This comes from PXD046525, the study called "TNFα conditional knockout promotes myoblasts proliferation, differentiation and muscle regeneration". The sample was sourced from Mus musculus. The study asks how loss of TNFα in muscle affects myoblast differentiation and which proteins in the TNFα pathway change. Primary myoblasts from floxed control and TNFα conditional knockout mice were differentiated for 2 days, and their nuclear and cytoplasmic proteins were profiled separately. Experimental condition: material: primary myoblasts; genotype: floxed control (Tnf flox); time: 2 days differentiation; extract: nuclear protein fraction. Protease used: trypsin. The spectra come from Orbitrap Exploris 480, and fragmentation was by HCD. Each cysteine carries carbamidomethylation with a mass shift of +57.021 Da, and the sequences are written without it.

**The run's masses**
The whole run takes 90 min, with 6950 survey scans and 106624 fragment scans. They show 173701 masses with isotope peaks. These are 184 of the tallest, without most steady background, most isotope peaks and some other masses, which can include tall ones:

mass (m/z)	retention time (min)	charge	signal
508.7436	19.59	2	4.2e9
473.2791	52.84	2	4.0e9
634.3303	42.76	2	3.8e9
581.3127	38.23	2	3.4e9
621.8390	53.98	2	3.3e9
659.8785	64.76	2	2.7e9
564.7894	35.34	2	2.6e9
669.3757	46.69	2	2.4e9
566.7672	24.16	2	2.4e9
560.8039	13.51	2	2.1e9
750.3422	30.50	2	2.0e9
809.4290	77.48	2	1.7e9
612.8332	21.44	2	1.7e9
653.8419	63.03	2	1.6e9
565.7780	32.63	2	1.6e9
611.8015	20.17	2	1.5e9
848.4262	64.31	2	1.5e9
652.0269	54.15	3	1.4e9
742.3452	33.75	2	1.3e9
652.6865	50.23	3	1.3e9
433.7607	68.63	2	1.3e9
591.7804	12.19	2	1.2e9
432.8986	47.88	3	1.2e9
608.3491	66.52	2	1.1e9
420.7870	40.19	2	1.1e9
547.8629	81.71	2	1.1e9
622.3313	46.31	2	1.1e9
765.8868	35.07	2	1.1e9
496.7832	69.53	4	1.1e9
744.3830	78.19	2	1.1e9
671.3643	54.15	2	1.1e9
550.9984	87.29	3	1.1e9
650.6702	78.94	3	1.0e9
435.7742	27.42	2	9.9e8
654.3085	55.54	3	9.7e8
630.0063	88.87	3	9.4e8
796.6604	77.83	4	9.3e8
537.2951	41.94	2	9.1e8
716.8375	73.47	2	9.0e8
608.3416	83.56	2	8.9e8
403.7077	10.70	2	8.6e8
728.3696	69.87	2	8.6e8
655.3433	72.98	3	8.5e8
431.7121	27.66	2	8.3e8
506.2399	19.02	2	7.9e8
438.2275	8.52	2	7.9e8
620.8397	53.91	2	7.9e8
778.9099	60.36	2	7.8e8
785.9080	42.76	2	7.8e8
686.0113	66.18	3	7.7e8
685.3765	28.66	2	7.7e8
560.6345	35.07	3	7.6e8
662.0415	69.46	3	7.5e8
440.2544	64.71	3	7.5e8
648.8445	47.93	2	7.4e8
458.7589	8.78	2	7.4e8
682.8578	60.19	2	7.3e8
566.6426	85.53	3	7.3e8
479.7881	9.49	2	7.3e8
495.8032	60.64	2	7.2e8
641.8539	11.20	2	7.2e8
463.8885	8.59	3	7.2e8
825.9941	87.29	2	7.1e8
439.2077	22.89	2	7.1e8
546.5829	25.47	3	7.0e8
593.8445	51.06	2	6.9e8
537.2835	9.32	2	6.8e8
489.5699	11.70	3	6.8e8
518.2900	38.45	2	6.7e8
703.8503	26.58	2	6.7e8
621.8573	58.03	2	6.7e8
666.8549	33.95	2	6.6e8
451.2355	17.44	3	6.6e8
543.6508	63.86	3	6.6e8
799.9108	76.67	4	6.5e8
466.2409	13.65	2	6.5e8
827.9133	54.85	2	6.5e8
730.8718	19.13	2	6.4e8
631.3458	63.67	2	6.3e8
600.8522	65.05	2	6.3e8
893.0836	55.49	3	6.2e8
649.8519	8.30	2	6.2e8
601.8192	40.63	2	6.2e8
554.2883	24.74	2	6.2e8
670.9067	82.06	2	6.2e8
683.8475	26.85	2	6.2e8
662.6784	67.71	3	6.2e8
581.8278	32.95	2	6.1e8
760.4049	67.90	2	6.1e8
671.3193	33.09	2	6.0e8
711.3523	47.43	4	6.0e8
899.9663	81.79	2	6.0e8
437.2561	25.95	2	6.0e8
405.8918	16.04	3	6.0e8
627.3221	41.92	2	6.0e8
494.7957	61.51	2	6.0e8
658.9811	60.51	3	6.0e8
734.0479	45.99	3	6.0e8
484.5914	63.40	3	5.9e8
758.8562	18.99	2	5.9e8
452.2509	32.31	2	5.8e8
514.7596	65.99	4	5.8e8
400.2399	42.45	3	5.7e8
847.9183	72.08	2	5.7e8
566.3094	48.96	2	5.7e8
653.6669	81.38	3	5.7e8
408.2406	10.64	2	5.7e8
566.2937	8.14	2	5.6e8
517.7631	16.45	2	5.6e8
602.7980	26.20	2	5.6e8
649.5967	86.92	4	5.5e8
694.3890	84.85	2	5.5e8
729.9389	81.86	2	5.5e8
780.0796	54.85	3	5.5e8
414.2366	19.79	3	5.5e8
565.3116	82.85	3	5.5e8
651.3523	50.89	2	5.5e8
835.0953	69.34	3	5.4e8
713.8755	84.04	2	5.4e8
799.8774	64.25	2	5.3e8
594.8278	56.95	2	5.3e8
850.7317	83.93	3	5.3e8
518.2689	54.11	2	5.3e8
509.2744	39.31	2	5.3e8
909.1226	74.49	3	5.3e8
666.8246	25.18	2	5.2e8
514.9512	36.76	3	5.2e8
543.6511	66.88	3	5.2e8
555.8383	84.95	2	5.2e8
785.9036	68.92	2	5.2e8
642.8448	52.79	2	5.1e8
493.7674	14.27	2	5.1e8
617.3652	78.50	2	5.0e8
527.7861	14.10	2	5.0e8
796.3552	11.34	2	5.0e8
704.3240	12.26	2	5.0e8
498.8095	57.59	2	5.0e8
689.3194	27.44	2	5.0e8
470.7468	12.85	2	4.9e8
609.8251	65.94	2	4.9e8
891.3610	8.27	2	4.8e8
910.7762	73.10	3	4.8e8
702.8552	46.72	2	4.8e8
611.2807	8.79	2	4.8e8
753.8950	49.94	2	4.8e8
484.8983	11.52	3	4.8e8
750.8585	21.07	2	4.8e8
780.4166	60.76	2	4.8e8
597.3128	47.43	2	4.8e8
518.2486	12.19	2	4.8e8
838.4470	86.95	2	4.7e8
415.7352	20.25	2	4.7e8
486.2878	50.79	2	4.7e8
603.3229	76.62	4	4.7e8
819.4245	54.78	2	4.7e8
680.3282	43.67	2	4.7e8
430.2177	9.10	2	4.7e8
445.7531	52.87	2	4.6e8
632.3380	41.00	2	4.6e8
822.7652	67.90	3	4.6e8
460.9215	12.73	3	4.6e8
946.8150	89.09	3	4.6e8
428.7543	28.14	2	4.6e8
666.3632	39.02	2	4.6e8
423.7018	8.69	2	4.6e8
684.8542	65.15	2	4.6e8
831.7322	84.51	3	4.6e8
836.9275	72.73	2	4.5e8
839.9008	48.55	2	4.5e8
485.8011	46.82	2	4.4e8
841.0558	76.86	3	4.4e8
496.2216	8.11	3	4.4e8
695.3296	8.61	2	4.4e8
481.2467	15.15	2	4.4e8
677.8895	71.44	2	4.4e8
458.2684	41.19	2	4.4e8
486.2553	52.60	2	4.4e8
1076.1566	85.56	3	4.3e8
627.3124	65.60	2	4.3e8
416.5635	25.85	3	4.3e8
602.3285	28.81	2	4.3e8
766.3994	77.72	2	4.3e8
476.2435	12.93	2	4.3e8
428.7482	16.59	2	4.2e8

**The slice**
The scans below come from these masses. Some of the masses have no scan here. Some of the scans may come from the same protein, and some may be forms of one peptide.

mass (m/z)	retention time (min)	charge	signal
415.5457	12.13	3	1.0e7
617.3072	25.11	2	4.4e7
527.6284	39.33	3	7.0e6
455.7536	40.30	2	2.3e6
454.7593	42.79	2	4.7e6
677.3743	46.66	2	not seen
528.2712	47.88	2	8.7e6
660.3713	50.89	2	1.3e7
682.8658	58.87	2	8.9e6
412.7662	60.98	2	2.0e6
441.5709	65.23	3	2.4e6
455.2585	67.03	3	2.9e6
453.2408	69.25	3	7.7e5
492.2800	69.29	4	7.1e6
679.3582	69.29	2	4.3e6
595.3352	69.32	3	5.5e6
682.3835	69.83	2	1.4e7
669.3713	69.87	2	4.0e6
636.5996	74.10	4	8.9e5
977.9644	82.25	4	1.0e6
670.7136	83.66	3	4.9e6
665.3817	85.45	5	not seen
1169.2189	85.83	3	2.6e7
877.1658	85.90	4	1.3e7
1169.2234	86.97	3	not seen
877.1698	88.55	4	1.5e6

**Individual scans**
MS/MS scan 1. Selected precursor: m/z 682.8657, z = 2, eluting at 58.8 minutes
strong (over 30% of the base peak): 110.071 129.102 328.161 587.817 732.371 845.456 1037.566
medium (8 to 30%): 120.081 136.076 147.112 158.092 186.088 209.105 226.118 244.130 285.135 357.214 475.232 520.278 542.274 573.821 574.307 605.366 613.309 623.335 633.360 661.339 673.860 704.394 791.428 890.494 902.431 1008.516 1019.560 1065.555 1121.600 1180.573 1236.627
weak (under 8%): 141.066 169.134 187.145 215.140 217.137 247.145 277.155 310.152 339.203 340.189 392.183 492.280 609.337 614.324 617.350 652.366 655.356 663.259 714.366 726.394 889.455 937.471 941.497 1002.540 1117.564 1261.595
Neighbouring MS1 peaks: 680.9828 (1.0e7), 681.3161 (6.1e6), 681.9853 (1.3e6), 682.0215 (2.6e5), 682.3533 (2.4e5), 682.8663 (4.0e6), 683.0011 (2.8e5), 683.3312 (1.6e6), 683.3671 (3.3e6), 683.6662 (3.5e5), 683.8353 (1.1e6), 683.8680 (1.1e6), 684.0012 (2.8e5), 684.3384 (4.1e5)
Likeliest peptide: KDLYLASVFHAT
Conf.: 0.99
Assigned peaks:
110.071: Imm-H
120.081: Imm-F
136.076: Imm-Y
209.105: internal HA
226.118: b2-H2O
244.130: b2
247.145: internal VF
277.155: internal LY
285.135: internal FH
310.152: y3-H2O
328.161: y3
339.203: b3-H2O
340.189: b3-NH3
357.214: b3
392.183: internal DLY
475.232: y4
492.280: a4
520.278: b4
587.817: b10^2
605.366: a5
614.324: b11-H2O^2
623.335: b11^2
633.360: b5
673.860: parent-H2O^2
704.394: b6
732.371: y7
791.428: b7
845.456: y8
890.494: b8
1008.516: y9
1019.560: b9-H2O
1037.566: b9
1121.600: y10
1236.627: y11

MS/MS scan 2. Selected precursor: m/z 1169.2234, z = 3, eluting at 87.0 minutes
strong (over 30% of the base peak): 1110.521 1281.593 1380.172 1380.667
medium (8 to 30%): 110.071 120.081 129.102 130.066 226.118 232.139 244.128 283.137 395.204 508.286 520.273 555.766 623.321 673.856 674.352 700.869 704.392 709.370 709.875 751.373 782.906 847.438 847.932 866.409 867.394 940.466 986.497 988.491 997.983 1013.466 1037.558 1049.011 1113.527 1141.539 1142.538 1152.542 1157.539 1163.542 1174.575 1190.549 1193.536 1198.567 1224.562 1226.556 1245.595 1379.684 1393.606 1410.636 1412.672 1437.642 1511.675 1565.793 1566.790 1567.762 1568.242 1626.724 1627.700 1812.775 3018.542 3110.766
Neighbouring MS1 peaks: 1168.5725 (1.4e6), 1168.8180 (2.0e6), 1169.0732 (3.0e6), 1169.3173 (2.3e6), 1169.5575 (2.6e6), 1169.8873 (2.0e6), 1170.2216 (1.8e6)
Relative to scan 1, the neutral mass is about 2140.93 Da heavier. Shared peaks include scan 1's b2, b4, b6 and b9.
Likeliest peptide: KDLYLASVFHATAFEWDTEGNPFDQDIYGR
Conf.: 0.99
Assigned peaks:
110.071: Imm-H
120.081: Imm-F
226.118: b2-H2O
232.139: y2
244.128: b2
395.204: y3
508.286: y4
520.273: b4
555.766: y9^2
623.321: y5
673.856: b12^2
674.352: b12^2 M+1
700.869: b13-NH3^2
704.392: b6
709.370: b13^2
709.875: b13^2 M+1
751.373: y6
782.906: b14^2
847.438: b15^2
847.932: b15^2 M+1
866.409: y7
940.466: b16^2
997.983: b17^2
1013.466: y8
1037.558: b9
1110.521: y9
1141.539: b20^2
1163.542: parent-NH3^3
1198.567: b21^2
1224.562: y10
1281.593: y11
1393.606: y12-NH3
1410.636: y12
1511.675: y13
1626.724: y14
1812.775: y15

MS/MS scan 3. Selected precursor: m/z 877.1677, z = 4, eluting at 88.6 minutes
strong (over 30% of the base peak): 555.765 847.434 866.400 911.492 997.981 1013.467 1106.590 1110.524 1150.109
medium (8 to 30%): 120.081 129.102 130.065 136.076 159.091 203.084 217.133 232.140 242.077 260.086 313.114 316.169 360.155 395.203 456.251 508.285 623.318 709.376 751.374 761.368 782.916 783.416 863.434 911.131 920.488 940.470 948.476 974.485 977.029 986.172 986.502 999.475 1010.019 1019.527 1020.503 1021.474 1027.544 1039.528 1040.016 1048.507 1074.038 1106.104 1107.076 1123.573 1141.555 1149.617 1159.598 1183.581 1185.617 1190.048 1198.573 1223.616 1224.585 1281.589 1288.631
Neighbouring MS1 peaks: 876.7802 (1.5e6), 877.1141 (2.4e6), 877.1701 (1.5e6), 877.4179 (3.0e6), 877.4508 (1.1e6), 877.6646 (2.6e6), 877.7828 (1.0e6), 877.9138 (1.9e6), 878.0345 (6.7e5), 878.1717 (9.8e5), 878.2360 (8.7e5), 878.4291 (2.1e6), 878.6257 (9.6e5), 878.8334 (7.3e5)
The same neutral mass as scan 2, at another charge, but 2 min later. The peaks in common include that scan's y5, y6, y7, y8, y9, y9^2, y10 and y11.
Likeliest peptide: KDLYLASVFHATAFEWDTEGNPFDQDIYGR
Conf.: 0.99
Assigned peaks:
120.081: Imm-F
136.076: Imm-Y
159.091: Imm-W
232.140: y2
360.155: internal PFD
395.203: y3
508.285: y4
555.765: y9^2
623.318: y5
709.376: b13^2
751.374: y6
761.368: b20^3
782.916: b14^2
783.416: b14^2 M+1
847.434: b15^2
866.400: y7
940.470: b16^2
997.981: b17^2
1013.467: y8
1040.016: b18-NH3^2
1048.507: b18^2
1110.524: y9
1141.555: b20^2
1190.048: b21-NH3^2
1198.573: b21^2
1224.585: y10
1281.589: y11

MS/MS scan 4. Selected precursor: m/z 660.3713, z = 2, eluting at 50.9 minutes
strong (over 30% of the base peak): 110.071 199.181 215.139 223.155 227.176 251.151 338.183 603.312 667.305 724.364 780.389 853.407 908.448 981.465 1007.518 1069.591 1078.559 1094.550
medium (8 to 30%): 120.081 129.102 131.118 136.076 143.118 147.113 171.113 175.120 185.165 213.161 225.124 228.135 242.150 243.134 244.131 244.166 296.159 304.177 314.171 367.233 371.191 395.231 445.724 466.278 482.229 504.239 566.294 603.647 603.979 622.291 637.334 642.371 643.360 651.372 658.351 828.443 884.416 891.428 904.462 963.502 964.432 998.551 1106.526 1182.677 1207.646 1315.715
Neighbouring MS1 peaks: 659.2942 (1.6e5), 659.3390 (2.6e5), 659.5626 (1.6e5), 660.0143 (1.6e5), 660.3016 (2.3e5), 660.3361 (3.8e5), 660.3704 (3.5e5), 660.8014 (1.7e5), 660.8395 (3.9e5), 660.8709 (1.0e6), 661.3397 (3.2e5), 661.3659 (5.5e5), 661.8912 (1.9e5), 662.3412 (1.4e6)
Likeliest peptide: HLAGLGLT(-18.01)EAIDK
Conf.: 0.45
Other candidates: HLAGLGLTEAID(-18.01)K 0.25; HLAGLGLTE(-18.01)AIDK 0.15
Assigned peaks for the leading candidate:
110.071: Imm-H
129.102: y1-H2O
147.113: y1
223.155: a2
228.135: internal GLG
242.150: internal LAG
244.131: y2-H2O
251.151: b2
296.159: internal EAI-H2O
304.177: b3-H2O
314.171: internal EAI
367.233: internal LGLT(-18.01)
651.372: parent-H2O^2
828.443: y8
998.551: y10
1069.591: y11
1182.677: y12

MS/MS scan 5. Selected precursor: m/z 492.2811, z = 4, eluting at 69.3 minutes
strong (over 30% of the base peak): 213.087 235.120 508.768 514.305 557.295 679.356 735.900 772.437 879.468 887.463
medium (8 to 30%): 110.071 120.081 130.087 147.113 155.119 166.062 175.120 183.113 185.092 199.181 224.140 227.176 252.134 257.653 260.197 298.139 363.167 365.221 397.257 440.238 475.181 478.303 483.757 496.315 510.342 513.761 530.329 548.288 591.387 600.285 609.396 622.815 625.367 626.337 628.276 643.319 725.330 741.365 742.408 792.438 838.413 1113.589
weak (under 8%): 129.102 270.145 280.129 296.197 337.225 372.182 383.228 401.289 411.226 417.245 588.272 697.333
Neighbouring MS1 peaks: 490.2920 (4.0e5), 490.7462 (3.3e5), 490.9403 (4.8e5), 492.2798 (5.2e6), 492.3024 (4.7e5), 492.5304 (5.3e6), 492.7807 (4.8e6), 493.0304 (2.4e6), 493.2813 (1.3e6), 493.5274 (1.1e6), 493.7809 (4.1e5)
Likeliest peptide: LS(-18.01)SLIILMPHHVEPLER
Conf.: 0.60
Other candidates: LSS(-18.01)LIILMPHHVEPLER 0.25
Assigned peaks for the leading candidate:
110.071: Imm-H
155.119: a2
175.120: y1
183.113: b2
199.181: internal LI-CO
227.176: internal LI
235.120: internal PH
252.134: b3-H2O
257.653: y4^2
270.145: b3
365.221: b4-H2O
383.228: b4
417.245: y3
440.238: y7^2
478.303: b5-H2O
496.315: b5
508.768: y8^2
514.305: y4
548.288: y9-H2O^2
557.295: y9^2
591.387: b6-H2O
609.396: b6
622.815: y10^2
679.356: y11^2
735.900: y12^2
742.408: y6
792.438: y13^2
879.468: y7
1113.589: y9

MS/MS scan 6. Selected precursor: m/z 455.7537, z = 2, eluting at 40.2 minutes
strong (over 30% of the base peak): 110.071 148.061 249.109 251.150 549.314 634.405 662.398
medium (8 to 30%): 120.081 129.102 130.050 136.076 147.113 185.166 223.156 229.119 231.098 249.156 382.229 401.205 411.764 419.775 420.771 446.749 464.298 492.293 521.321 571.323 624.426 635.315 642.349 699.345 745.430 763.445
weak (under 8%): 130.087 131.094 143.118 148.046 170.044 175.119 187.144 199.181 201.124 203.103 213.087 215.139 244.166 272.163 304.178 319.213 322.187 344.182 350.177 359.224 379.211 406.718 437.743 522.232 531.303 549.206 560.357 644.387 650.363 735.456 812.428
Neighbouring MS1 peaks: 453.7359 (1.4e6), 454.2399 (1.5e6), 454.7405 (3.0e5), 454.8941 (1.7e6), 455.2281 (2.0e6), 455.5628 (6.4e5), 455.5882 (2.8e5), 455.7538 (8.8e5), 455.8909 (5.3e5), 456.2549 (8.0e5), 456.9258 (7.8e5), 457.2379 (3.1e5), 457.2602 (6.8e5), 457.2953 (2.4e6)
Likeliest peptide: HLAGLGLTE
Conf.: 0.99
Assigned peaks:
110.071: Imm-H
130.050: y1-H2O
148.061: y1
187.144: internal LT-CO
215.139: internal LT
223.156: a2
231.098: y2-H2O
249.109: y2
251.150: b2
272.163: internal GLT
304.178: b3-H2O
322.187: b3
344.182: y3-H2O
379.211: b4
382.229: b8^2
401.205: y4-H2O
446.749: parent-H2O^2
464.298: a5
492.293: b5
521.321: a6
531.303: b6-H2O
549.314: b6
634.405: a7
642.349: y7-H2O
644.387: b7-H2O
662.398: b7
735.456: a8
745.430: b8-H2O
763.445: b8

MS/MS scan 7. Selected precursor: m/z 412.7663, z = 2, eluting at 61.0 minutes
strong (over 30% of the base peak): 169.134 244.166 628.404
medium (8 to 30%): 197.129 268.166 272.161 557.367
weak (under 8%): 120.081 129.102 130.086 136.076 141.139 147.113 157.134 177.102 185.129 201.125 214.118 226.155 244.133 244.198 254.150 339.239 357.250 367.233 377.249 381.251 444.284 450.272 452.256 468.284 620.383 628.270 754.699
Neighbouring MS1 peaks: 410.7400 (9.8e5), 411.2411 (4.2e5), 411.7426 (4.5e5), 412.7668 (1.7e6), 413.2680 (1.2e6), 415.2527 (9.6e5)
Likeliest peptide: (+26.02)-AVAISLPK
Conf.: 0.80
Assigned peaks:
129.102: y1-H2O
130.086: y1-NH3
147.113: y1
157.134: internal AI-CO
169.134: a2
185.129: internal AI
197.129: b2
201.125: internal IS
226.155: y2-H2O
244.166: y2
254.150: internal AIS-H2O
268.166: b3
272.161: internal AIS
339.239: y3-H2O
357.250: y3
381.251: b4
444.284: y4
450.272: b5-H2O
468.284: b5
557.367: y5
628.404: y6

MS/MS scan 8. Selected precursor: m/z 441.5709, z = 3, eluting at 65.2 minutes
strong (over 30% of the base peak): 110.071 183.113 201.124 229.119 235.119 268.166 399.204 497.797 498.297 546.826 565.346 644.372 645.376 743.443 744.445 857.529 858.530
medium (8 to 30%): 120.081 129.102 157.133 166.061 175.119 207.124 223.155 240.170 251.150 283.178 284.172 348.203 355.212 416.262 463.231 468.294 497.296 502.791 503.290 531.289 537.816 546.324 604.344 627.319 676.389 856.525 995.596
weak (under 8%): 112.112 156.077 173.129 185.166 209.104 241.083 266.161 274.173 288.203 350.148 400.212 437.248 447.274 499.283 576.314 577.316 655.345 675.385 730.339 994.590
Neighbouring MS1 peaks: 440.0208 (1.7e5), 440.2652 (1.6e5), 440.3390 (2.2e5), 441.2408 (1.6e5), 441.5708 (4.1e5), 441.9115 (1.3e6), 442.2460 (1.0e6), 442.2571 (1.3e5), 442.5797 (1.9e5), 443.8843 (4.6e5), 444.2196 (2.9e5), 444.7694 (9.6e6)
Likeliest peptide: (+26.02)-LQMVEMPLAHK
Conf.: 0.90
Assigned peaks:
110.071: Imm-H
112.112: a1
129.102: y1-H2O
240.170: a2
266.161: y2-H2O
268.166: b2
283.178: y5^2
284.172: y2
355.212: y3
399.204: b3
468.294: y4
565.346: y5
627.319: b5

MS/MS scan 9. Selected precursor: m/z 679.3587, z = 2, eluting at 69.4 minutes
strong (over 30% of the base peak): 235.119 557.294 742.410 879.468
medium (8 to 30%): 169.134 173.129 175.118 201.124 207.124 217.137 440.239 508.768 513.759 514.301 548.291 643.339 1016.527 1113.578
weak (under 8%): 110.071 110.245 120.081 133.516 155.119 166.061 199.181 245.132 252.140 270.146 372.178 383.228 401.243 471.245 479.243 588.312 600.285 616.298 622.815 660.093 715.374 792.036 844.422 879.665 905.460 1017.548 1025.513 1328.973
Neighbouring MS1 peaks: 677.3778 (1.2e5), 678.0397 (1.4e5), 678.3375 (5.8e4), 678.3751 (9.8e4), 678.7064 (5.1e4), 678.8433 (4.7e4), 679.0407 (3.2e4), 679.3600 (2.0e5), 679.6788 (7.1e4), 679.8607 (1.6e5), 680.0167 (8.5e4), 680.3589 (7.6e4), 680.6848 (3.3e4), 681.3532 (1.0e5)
Likeliest peptide: LMPHHVEPLER
Conf.: 0.99
Assigned peaks:
110.071: Imm-H
175.118: y1
207.124: internal PH-CO
217.137: a2
235.119: internal PH
245.132: b2
372.178: internal PHH
440.239: y7^2
471.245: internal PHHV
479.243: b4
508.768: y8^2
514.301: y4
548.291: y9-H2O^2
557.294: y9^2
588.312: a5
600.285: internal PHHVE
616.298: b5
622.815: y10^2
643.339: y5
715.374: b6
742.410: y6
844.422: b7
879.468: y7
1016.527: y8
1113.578: y9

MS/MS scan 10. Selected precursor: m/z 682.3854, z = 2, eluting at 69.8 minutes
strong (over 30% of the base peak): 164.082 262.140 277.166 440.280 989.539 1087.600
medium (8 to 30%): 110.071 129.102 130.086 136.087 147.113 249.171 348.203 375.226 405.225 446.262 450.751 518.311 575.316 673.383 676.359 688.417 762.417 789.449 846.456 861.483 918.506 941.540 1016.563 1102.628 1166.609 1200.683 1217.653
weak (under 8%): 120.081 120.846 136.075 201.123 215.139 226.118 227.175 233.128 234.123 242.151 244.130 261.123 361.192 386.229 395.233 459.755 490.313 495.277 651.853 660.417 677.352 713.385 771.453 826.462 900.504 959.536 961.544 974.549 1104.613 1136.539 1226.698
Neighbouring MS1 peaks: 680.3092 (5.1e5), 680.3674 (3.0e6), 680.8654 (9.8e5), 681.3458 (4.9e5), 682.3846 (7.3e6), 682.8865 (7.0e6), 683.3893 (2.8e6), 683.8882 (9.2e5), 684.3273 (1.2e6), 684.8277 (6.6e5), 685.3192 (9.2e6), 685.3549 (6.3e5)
Likeliest peptide: (+26.02)-HLAGLGLTEAIDK
Conf.: 0.70
Assigned peaks:
110.071: Imm-H
129.102: y1-H2O
130.086: y1-NH3
136.087: a1
147.113: y1
164.082: b1
215.139: internal LT
242.151: internal LAG
244.130: y2-H2O
249.171: a2
262.140: y2
277.166: b2
348.203: b3
375.226: y3
386.229: b8-H2O^2
395.233: b8^2
405.225: b4
446.262: y4
450.751: b9-H2O^2
459.755: b9^2
490.313: a5
495.277: b10^2
518.311: b5
660.417: a7
673.383: parent-H2O^2
676.359: y6
688.417: b7
771.453: b8-H2O
846.456: y8
900.504: b9-H2O
918.506: b9
941.540: y9-H2O
959.536: y9
961.544: a10
989.539: b10
1016.563: y10
1087.600: y11
1102.628: b11
1200.683: y12
1217.653: b12

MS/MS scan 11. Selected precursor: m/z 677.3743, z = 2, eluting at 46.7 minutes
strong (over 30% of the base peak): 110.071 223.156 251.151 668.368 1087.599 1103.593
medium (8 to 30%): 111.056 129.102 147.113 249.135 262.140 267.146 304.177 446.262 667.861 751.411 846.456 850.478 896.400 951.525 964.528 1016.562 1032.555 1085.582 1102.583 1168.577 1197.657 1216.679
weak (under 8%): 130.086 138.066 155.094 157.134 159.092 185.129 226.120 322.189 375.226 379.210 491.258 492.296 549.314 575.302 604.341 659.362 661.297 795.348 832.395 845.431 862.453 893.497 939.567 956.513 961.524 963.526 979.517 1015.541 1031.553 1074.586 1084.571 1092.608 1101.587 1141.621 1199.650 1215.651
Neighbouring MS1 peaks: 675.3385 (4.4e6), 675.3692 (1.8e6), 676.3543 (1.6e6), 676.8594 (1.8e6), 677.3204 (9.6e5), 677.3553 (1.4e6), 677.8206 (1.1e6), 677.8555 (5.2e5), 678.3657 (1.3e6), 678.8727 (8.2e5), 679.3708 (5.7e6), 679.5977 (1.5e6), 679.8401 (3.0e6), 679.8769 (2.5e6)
Likeliest peptide: not identified

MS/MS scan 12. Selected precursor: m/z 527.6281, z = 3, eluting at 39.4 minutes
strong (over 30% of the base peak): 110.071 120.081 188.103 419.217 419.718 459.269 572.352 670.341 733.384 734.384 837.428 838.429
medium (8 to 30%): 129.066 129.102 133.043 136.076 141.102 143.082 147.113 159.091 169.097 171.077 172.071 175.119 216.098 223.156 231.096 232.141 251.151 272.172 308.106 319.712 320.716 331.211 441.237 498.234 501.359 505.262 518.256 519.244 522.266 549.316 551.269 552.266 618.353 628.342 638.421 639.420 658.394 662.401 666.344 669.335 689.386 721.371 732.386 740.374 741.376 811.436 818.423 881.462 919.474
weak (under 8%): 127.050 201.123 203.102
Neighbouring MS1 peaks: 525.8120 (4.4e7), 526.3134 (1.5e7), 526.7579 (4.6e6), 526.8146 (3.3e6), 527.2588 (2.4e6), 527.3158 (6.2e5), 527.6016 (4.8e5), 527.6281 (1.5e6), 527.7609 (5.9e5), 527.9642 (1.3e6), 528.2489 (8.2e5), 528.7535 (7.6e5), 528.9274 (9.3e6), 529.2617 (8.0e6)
Relative to scan 6, the neutral mass is about 670.37 Da heavier. Shared peaks include that scan's b2, b6 and b7. Shifted by that mass: scan 6's y1 to 818.423 (y7 here), y2 to 919.474 (y8 here).
Likeliest peptide: HLAGLGLTEAIDKN(+0.98)K
Conf.: 0.85
Assigned peaks:
110.071: Imm-H
129.102: y1-H2O
147.113: y1
223.156: a2
251.151: b2
505.262: y4
549.316: b6
618.353: y5
662.401: b7
689.386: y6
818.423: y7
919.474: y8

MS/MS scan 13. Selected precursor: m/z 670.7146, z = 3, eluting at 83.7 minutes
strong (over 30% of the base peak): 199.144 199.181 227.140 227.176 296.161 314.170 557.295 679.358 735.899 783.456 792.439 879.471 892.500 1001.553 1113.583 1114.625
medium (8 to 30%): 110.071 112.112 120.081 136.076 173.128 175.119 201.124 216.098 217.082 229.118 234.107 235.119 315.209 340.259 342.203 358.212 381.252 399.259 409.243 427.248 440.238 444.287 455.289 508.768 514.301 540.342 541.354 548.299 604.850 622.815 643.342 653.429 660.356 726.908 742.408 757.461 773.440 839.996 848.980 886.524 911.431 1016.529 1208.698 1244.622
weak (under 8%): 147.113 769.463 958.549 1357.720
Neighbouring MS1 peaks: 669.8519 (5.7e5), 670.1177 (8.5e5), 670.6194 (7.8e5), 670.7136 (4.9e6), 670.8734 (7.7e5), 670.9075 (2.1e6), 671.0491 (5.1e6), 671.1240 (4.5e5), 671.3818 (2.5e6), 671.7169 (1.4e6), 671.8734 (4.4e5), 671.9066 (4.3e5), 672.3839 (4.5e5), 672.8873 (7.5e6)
Compared with scan 9, the neutral mass is about 652.42 Da heavier. Recurring here: scan 9's y6, y7, y7^2, y8, y8^2, y9, y9^2 and y10^2.
Likeliest peptide: (+26.02)-LSSLIILMPHHVEPLER
Conf.: 0.85
Assigned peaks:
110.071: Imm-H
112.112: a1
173.128: internal SL-CO
175.119: y1
199.144: a2
199.181: internal LI-CO
201.124: internal SL
227.140: b2
227.176: internal LI
229.118: internal VE
235.119: internal PH
296.161: b3-H2O
314.170: b3
340.259: internal LII
409.243: b4-H2O
440.238: y7^2
508.768: y8^2
514.301: y4
540.342: b5
557.295: y9^2
622.815: y10^2
643.342: y5
653.429: b6
679.358: y11^2
735.899: y12^2
742.408: y6
792.439: y13^2
848.980: y14^2
879.471: y7
892.500: y15^2
1016.529: y8
1113.583: y9
1244.622: y10

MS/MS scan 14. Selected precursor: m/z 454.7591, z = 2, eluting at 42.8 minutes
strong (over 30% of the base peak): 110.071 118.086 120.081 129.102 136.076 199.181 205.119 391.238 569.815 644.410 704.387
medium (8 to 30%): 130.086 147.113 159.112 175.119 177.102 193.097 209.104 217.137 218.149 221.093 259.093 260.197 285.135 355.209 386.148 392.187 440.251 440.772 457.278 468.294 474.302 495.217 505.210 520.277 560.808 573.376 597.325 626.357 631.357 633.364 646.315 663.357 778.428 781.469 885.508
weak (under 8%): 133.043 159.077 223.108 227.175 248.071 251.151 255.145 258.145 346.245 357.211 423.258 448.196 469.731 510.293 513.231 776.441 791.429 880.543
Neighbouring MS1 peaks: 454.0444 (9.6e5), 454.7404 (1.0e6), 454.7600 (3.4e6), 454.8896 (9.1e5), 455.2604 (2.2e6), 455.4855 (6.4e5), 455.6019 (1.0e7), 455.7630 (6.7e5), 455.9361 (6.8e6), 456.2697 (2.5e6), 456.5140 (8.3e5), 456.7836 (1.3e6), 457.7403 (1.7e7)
Compared with scan 1, this peptide measures about 456.21 Da lighter. Shared peaks include that scan's b3, b4, b5 and b7.
Likeliest peptide: KDLYLASV
Conf.: 0.75
Assigned peaks:
118.086: y1
136.076: Imm-Y
205.119: y2
258.145: y3-H2O
357.211: b3
520.277: b4
633.364: b5
791.429: b7

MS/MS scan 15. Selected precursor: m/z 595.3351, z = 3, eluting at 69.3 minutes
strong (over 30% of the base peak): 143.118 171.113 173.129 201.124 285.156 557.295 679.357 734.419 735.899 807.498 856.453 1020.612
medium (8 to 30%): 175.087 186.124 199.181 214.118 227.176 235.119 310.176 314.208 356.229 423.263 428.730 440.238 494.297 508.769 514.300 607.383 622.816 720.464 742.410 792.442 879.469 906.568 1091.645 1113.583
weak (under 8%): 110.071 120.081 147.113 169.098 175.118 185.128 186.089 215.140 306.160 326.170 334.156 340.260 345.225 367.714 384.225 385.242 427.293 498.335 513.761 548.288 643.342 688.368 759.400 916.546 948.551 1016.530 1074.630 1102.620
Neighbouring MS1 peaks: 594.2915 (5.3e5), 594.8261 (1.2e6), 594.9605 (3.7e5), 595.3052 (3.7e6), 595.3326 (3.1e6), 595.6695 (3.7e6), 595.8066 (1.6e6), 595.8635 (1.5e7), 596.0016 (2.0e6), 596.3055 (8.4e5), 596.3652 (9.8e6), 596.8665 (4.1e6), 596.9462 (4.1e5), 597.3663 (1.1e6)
Relative to scan 9, the neutral mass is about 426.28 Da heavier. Shared peaks include that scan's y6, y7, y7^2, y8, y8^2, y9, y9^2 and y10^2.
Likeliest peptide: SLIILMPHHVEPLER
Conf.: 0.99
Assigned peaks:
110.071: Imm-H
173.129: a2
175.118: y1
201.124: b2
314.208: b3
326.170: internal VEP
340.260: internal LII
427.293: b4
440.238: y7^2
508.769: y8^2
514.300: y4
548.288: y9-H2O^2
557.295: y9^2
622.816: y10^2
643.342: y5
679.357: y11^2
735.899: y12^2
742.410: y6
792.442: y13^2
879.469: y7
1016.530: y8
1113.583: y9

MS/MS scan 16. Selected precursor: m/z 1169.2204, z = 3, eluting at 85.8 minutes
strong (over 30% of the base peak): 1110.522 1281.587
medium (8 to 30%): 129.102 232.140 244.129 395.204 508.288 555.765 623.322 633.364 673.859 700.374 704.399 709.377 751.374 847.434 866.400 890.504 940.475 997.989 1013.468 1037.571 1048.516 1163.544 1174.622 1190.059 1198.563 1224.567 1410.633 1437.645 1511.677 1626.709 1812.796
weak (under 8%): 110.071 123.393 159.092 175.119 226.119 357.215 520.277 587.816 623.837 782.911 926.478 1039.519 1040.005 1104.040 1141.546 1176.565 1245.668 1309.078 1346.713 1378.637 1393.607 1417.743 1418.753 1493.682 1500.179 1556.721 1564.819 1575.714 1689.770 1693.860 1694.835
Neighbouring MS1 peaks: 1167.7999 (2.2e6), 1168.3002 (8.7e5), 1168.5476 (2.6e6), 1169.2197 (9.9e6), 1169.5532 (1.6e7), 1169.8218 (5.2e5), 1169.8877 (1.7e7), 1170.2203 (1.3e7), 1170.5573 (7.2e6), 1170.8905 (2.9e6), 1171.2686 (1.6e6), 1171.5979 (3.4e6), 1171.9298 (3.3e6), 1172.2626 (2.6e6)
Same neutral mass as scan 3, at another charge, but 3 min earlier. Recurring here: scan 3's y5, y6, y7, y8, y9, y9^2, y10 and y11.
Likeliest peptide: KDLYLASVFHATAFEWDTEGNPFDQDIYGR
Conf.: 0.99
Assigned peaks:
110.071: Imm-H
159.092: Imm-W
175.119: y1
226.119: b2-H2O
232.140: y2
244.129: b2
357.215: b3
395.204: y3
508.288: y4
520.277: b4
555.765: y9^2
587.816: b10^2
623.322: y5
633.364: b5
673.859: b12^2
700.374: b13-H2O^2
704.399: b6
709.377: b13^2
751.374: y6
782.911: b14^2
847.434: b15^2
866.400: y7
890.504: b8
940.475: b16^2
997.989: b17^2
1013.468: y8
1037.571: b9
1040.005: b18-NH3^2
1048.516: b18^2
1110.522: y9
1141.546: b20^2
1163.544: parent-NH3^3
1174.622: b10
1190.059: b21-NH3^2
1198.563: b21^2
1224.567: y10
1245.668: b11
1281.587: y11
1346.713: b12
1393.607: y12-NH3
1410.633: y12
1417.743: b13
1418.753: b13 M+1
1493.682: y26^2
1511.677: y13
1564.819: b14
1626.709: y14
1693.860: b15
1812.796: y15

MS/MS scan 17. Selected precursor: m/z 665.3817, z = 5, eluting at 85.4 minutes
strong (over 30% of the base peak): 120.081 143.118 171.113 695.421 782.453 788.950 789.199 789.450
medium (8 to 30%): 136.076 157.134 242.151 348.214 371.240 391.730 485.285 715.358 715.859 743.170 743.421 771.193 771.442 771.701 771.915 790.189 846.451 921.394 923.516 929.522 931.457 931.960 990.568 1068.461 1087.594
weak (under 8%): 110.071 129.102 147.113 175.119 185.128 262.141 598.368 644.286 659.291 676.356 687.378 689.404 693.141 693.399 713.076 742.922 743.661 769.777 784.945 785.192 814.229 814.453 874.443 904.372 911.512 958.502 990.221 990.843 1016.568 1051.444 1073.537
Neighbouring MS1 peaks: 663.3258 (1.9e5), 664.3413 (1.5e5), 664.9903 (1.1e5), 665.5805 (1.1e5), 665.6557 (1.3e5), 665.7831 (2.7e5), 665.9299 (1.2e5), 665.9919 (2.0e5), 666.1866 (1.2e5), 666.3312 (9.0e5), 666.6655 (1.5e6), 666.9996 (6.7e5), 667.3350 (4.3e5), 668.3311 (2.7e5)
Likeliest peptide: AVAISLPKGVVEVTHDLQKHLAGLGLTEAIDK
Conf.: 0.90
Assigned peaks:
110.071: Imm-H
129.102: y1-H2O
143.118: a2
147.113: y1
171.113: b2
242.151: b3
262.141: y2
676.356: y6
687.378: y19^3
742.922: b15-NH3^2
743.421: b15-NH3^2 M+1
769.777: b22^3
788.950: y15-NH3^2
789.450: y7
846.451: y8
911.512: y17^2
923.516: y26^3
929.522: b18^2
990.221: y28^3
1016.568: y10
1087.594: y11
Probably co-isolated: ATENDIYNFFSPLNPVR [z=3] - y1 175.119, y3 371.240, y4 485.285, y5 598.368, b6 644.286, y6 695.421, y7 782.453, b8 921.394, b9 1068.461

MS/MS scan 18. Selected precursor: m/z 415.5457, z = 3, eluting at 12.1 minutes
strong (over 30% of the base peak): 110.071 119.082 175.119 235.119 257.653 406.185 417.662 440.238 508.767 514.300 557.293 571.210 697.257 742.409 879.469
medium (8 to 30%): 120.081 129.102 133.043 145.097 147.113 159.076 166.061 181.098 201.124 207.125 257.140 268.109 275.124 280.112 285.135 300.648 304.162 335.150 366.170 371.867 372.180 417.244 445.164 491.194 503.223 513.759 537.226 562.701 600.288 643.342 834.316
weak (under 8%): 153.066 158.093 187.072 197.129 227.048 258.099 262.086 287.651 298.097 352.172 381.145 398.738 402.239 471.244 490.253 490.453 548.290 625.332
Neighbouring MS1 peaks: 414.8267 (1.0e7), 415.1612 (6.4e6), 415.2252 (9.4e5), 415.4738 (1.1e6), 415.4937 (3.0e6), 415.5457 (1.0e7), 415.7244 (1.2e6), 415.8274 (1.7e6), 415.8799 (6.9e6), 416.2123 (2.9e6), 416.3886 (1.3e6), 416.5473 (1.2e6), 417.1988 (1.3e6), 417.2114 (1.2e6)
Against scan 9, the neutral mass is about 113.09 Da lighter. The peaks in common include scan 9's y1, y4, y5, y6, y7, y7^2, y8^2 and y9^2. Shifted by that mass: scan 9's b5 to 503.223 (b4 here).
Likeliest peptide: MPHHVEPLER
Conf.: 0.99
Assigned peaks:
110.071: Imm-H
158.093: y1-NH3
175.119: y1
207.125: internal PH-CO
235.119: internal PH
257.653: y4^2
275.124: internal HH
304.162: y2
366.170: b6^2
371.867: y9^3
372.180: internal PHH
417.244: y3
440.238: y7^2
471.244: internal PHHV
503.223: b4
508.767: y8^2
514.300: y4
548.290: y9-H2O^2
557.293: y9^2
600.288: internal PHHVE
625.332: y5-H2O
643.342: y5
742.409: y6
879.469: y7

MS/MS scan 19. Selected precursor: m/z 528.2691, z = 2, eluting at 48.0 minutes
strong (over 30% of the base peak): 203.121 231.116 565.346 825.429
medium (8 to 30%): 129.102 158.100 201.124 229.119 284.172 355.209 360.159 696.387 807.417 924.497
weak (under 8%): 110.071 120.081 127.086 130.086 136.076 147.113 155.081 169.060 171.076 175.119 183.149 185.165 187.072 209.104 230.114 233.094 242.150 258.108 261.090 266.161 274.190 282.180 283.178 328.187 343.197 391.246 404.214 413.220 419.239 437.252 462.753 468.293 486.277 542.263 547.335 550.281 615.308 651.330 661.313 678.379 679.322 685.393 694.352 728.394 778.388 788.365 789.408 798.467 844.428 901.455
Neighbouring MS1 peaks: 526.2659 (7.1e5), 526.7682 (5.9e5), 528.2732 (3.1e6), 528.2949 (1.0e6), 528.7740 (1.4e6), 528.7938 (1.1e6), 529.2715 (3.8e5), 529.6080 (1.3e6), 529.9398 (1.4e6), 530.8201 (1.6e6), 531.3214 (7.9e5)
Against scan 8, the neutral mass is about 267.17 Da lighter. The peaks in common include that scan's y2, y3, y4, y5 and y5^2. Shifted by that mass: scan 8's b5 to 360.159 (b3 here).
Likeliest peptide: MVEMPLAHK
Conf.: 0.90
Assigned peaks:
110.071: Imm-H
129.102: y1-H2O
130.086: y1-NH3
147.113: y1
201.124: internal VE-CO
203.121: a2
209.104: internal AH
229.119: internal VE
231.116: b2
233.094: internal EM-CO
261.090: internal EM
266.161: y2-H2O
282.180: internal PLA
283.178: y5^2
284.172: y2
355.209: y3
360.159: b3
404.214: y7-H2O^2
413.220: y7^2
419.239: internal PLAH
462.753: y8^2
468.293: y4
565.346: y5
696.387: y6
807.417: y7-H2O
825.429: y7
924.497: y8

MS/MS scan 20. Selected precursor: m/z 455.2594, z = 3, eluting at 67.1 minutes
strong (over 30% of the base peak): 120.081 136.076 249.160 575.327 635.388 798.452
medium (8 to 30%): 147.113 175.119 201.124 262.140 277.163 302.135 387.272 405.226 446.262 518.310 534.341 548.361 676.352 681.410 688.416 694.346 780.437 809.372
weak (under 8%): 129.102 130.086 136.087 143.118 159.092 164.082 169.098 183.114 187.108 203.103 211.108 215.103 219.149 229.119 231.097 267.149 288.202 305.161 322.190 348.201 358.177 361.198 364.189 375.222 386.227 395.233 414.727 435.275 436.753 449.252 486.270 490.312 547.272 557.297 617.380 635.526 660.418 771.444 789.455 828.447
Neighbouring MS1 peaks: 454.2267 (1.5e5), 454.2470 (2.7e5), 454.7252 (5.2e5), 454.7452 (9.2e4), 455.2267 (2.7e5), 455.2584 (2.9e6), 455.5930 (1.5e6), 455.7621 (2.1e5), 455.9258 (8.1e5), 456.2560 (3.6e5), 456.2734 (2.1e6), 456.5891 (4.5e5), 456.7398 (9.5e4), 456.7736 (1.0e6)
Compared with scan 17, the neutral mass is about 1959.12 Da lighter. Recurring here: that scan's y1, y2 and y6.
Likeliest peptide: (+26.02)-HLAGLGLTEAIDK
Conf.: 0.85
Assigned peaks:
129.102: y1-H2O
130.086: y1-NH3
136.087: a1
147.113: y1
164.082: b1
262.140: y2
277.163: b2
302.135: internal TEA
348.201: b3
375.222: y3
386.227: b8-H2O^2
395.233: b8^2
405.226: b4
414.727: y8-H2O^2
446.262: y4
449.252: parent-H2O^3
486.270: b10-H2O^2
490.312: a5
518.310: b5
557.297: y5-H2O
575.327: b6
660.418: a7
676.352: y6
688.416: b7
771.444: b8-H2O
789.455: b8
828.447: y8-H2O

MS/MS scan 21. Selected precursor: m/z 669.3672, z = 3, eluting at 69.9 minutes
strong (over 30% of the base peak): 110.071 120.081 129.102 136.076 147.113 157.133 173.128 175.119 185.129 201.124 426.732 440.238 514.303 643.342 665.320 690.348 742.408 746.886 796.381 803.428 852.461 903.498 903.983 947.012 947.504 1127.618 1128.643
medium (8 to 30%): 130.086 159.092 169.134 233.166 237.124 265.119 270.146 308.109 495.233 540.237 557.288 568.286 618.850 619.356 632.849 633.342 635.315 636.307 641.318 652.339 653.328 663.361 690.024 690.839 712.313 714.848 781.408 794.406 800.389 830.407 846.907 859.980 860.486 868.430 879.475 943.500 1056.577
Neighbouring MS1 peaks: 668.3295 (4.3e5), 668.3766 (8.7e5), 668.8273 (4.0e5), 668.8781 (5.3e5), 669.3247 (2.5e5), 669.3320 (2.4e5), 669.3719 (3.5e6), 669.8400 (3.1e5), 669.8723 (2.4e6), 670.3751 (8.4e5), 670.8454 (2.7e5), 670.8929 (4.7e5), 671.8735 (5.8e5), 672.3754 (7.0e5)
Likeliest peptide: no peptide assigned

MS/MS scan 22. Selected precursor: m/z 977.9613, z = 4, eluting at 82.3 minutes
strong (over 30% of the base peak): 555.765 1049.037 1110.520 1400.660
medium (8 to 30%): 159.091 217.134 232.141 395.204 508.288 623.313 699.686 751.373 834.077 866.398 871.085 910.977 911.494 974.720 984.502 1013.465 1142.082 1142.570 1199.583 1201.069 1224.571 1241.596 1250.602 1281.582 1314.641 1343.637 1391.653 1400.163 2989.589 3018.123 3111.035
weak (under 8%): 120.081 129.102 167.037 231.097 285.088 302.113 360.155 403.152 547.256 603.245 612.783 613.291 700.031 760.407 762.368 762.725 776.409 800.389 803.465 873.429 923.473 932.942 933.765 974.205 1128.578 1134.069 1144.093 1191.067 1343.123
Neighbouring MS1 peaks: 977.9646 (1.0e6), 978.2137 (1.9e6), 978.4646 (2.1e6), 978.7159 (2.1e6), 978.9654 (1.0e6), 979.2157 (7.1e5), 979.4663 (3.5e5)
Against scan 2, this peptide measures about 403.17 Da heavier. Shared peaks include that scan's y5, y6, y7, y8, y9, y9^2, y10 and y11. Shifted by that mass, divided by the ion's charge: scan 2's b14^2 to 984.502 (b18^2 here), b15^2 to 1049.037 (b19^2 here), b17^2 to 1199.583 (b21^2 here), b20^2 to 1343.123 (b24^2 here), b21^2 to 1400.163 (b25^2 here).
Likeliest peptide: MSGKKDLYLASVFHATAFEWDTEGNPFDQDIYGR
Conf.: 0.99
Assigned peaks:
120.081: Imm-F
159.091: Imm-W
231.097: internal TE
232.141: y2
302.113: internal WD
360.155: internal PFD
395.204: y3
508.288: y4
547.256: y9-NH3^2
555.765: y9^2
603.245: internal PFDQD
612.783: y10^2
623.313: y5
699.686: b19^3
751.373: y6
760.407: b7
866.398: y7
910.977: b17^2
923.473: b8
933.765: b25^3
984.502: b18^2
1013.465: y8
1049.037: b19^2
1110.520: y9
1142.082: b20^2
1191.067: b21-NH3^2
1199.583: b21^2
1224.571: y10
1241.596: b22-NH3^2
1281.582: y11
1314.641: b23^2
1343.123: b24^2
1391.653: b25-NH3^2
1400.163: b25^2
1400.660: b25^2 M+1

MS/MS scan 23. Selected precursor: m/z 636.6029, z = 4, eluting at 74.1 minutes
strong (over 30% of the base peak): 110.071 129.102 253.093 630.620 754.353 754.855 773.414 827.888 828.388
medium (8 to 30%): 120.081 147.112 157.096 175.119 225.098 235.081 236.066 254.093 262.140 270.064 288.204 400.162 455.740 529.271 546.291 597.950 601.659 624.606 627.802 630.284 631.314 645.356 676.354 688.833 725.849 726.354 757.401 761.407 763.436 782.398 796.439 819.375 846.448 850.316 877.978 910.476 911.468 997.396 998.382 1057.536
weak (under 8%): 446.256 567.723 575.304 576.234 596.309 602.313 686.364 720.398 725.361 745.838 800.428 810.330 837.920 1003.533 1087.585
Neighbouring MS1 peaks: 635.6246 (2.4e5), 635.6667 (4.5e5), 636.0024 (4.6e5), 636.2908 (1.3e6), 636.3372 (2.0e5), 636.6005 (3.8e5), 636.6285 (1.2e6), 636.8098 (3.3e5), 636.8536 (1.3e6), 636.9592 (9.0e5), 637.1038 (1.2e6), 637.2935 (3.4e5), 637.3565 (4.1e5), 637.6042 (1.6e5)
Compared with scan 17, the neutral mass is about 779.49 Da lighter. Shared peaks include that scan's y1, y2, y6, y8 and y11.
Likeliest peptide: GVVEVTHDLQKHLAGLGLTEAIDK
Conf.: 0.90
Assigned peaks:
110.071: Imm-H
129.102: a2
147.112: y1
157.096: b2
262.140: y2
446.256: y4
575.304: y5
676.354: y6
720.398: y20^3
761.407: b22^3
796.439: y22^3
846.448: y8
877.978: b17^2
1087.585: y11
Probably co-isolated: DHFMDGFFHQVEEIR [z=3] - y1 175.119, b2 253.093, y2 288.204, b3 400.162, y5 645.356, y6 773.414, b7 850.316, y7 910.476, y8 1057.536

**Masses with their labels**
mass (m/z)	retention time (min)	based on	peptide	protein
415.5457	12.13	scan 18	MPHHVEPLER	Serpinh1
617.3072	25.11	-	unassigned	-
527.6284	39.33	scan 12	HLAGLGLTEAIDKN(+0.98)K	Serpinh1
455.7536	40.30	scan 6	HLAGLGLTE	Serpinh1
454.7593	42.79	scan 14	KDLYLASV (uncertain)	Serpinh1, if the peptide is right
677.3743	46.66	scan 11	unassigned	-
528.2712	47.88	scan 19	MVEMPLAHK	Serpinh1
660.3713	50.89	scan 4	HLAGLGLT(-18.01)EAIDK (site uncertain)	Serpinh1
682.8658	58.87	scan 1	KDLYLASVFHAT	Serpinh1
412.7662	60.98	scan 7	(+26.02)-AVAISLPK (uncertain)	Serpinh1, if the peptide is right
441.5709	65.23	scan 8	(+26.02)-LQMVEMPLAHK	Serpinh1
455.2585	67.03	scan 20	(+26.02)-HLAGLGLTEAIDK	Serpinh1
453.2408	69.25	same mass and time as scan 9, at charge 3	LMPHHVEPLER	Serpinh1
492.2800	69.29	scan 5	LS(-18.01)SLIILMPHHVEPLER (site uncertain)	Serpinh1
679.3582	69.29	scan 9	LMPHHVEPLER	Serpinh1
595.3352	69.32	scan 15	SLIILMPHHVEPLER	Serpinh1
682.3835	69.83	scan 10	(+26.02)-HLAGLGLTEAIDK (uncertain)	Serpinh1, if the peptide is right
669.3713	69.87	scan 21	unassigned	-
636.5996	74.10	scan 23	GVVEVTHDLQKHLAGLGLTEAIDK	Serpinh1
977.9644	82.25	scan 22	MSGKKDLYLASVFHATAFEWDTEGNPFDQDIYGR	Serpinh1
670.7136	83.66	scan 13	(+26.02)-LSSLIILMPHHVEPLER	Serpinh1
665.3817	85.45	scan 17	AVAISLPKGVVEVTHDLQKHLAGLGLTEAIDK	Serpinh1
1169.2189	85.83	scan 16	KDLYLASVFHATAFEWDTEGNPFDQDIYGR	Serpinh1
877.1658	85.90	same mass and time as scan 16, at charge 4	KDLYLASVFHATAFEWDTEGNPFDQDIYGR	Serpinh1
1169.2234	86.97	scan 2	KDLYLASVFHATAFEWDTEGNPFDQDIYGR	Serpinh1
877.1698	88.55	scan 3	KDLYLASVFHATAFEWDTEGNPFDQDIYGR	Serpinh1

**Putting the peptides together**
- Scans 1, 2, 3, 4, 5, 6, 8, 9, 12, 13, 15, 16, 17, 18, 19, 20, 22 and 23: 14 peptides of Serpin H1 (Serpinh1, P19324). These scans cover residues 252-279, 300-333 and 339-372 of its 417 residues. Scans 7, 10 and 14 may belong here too.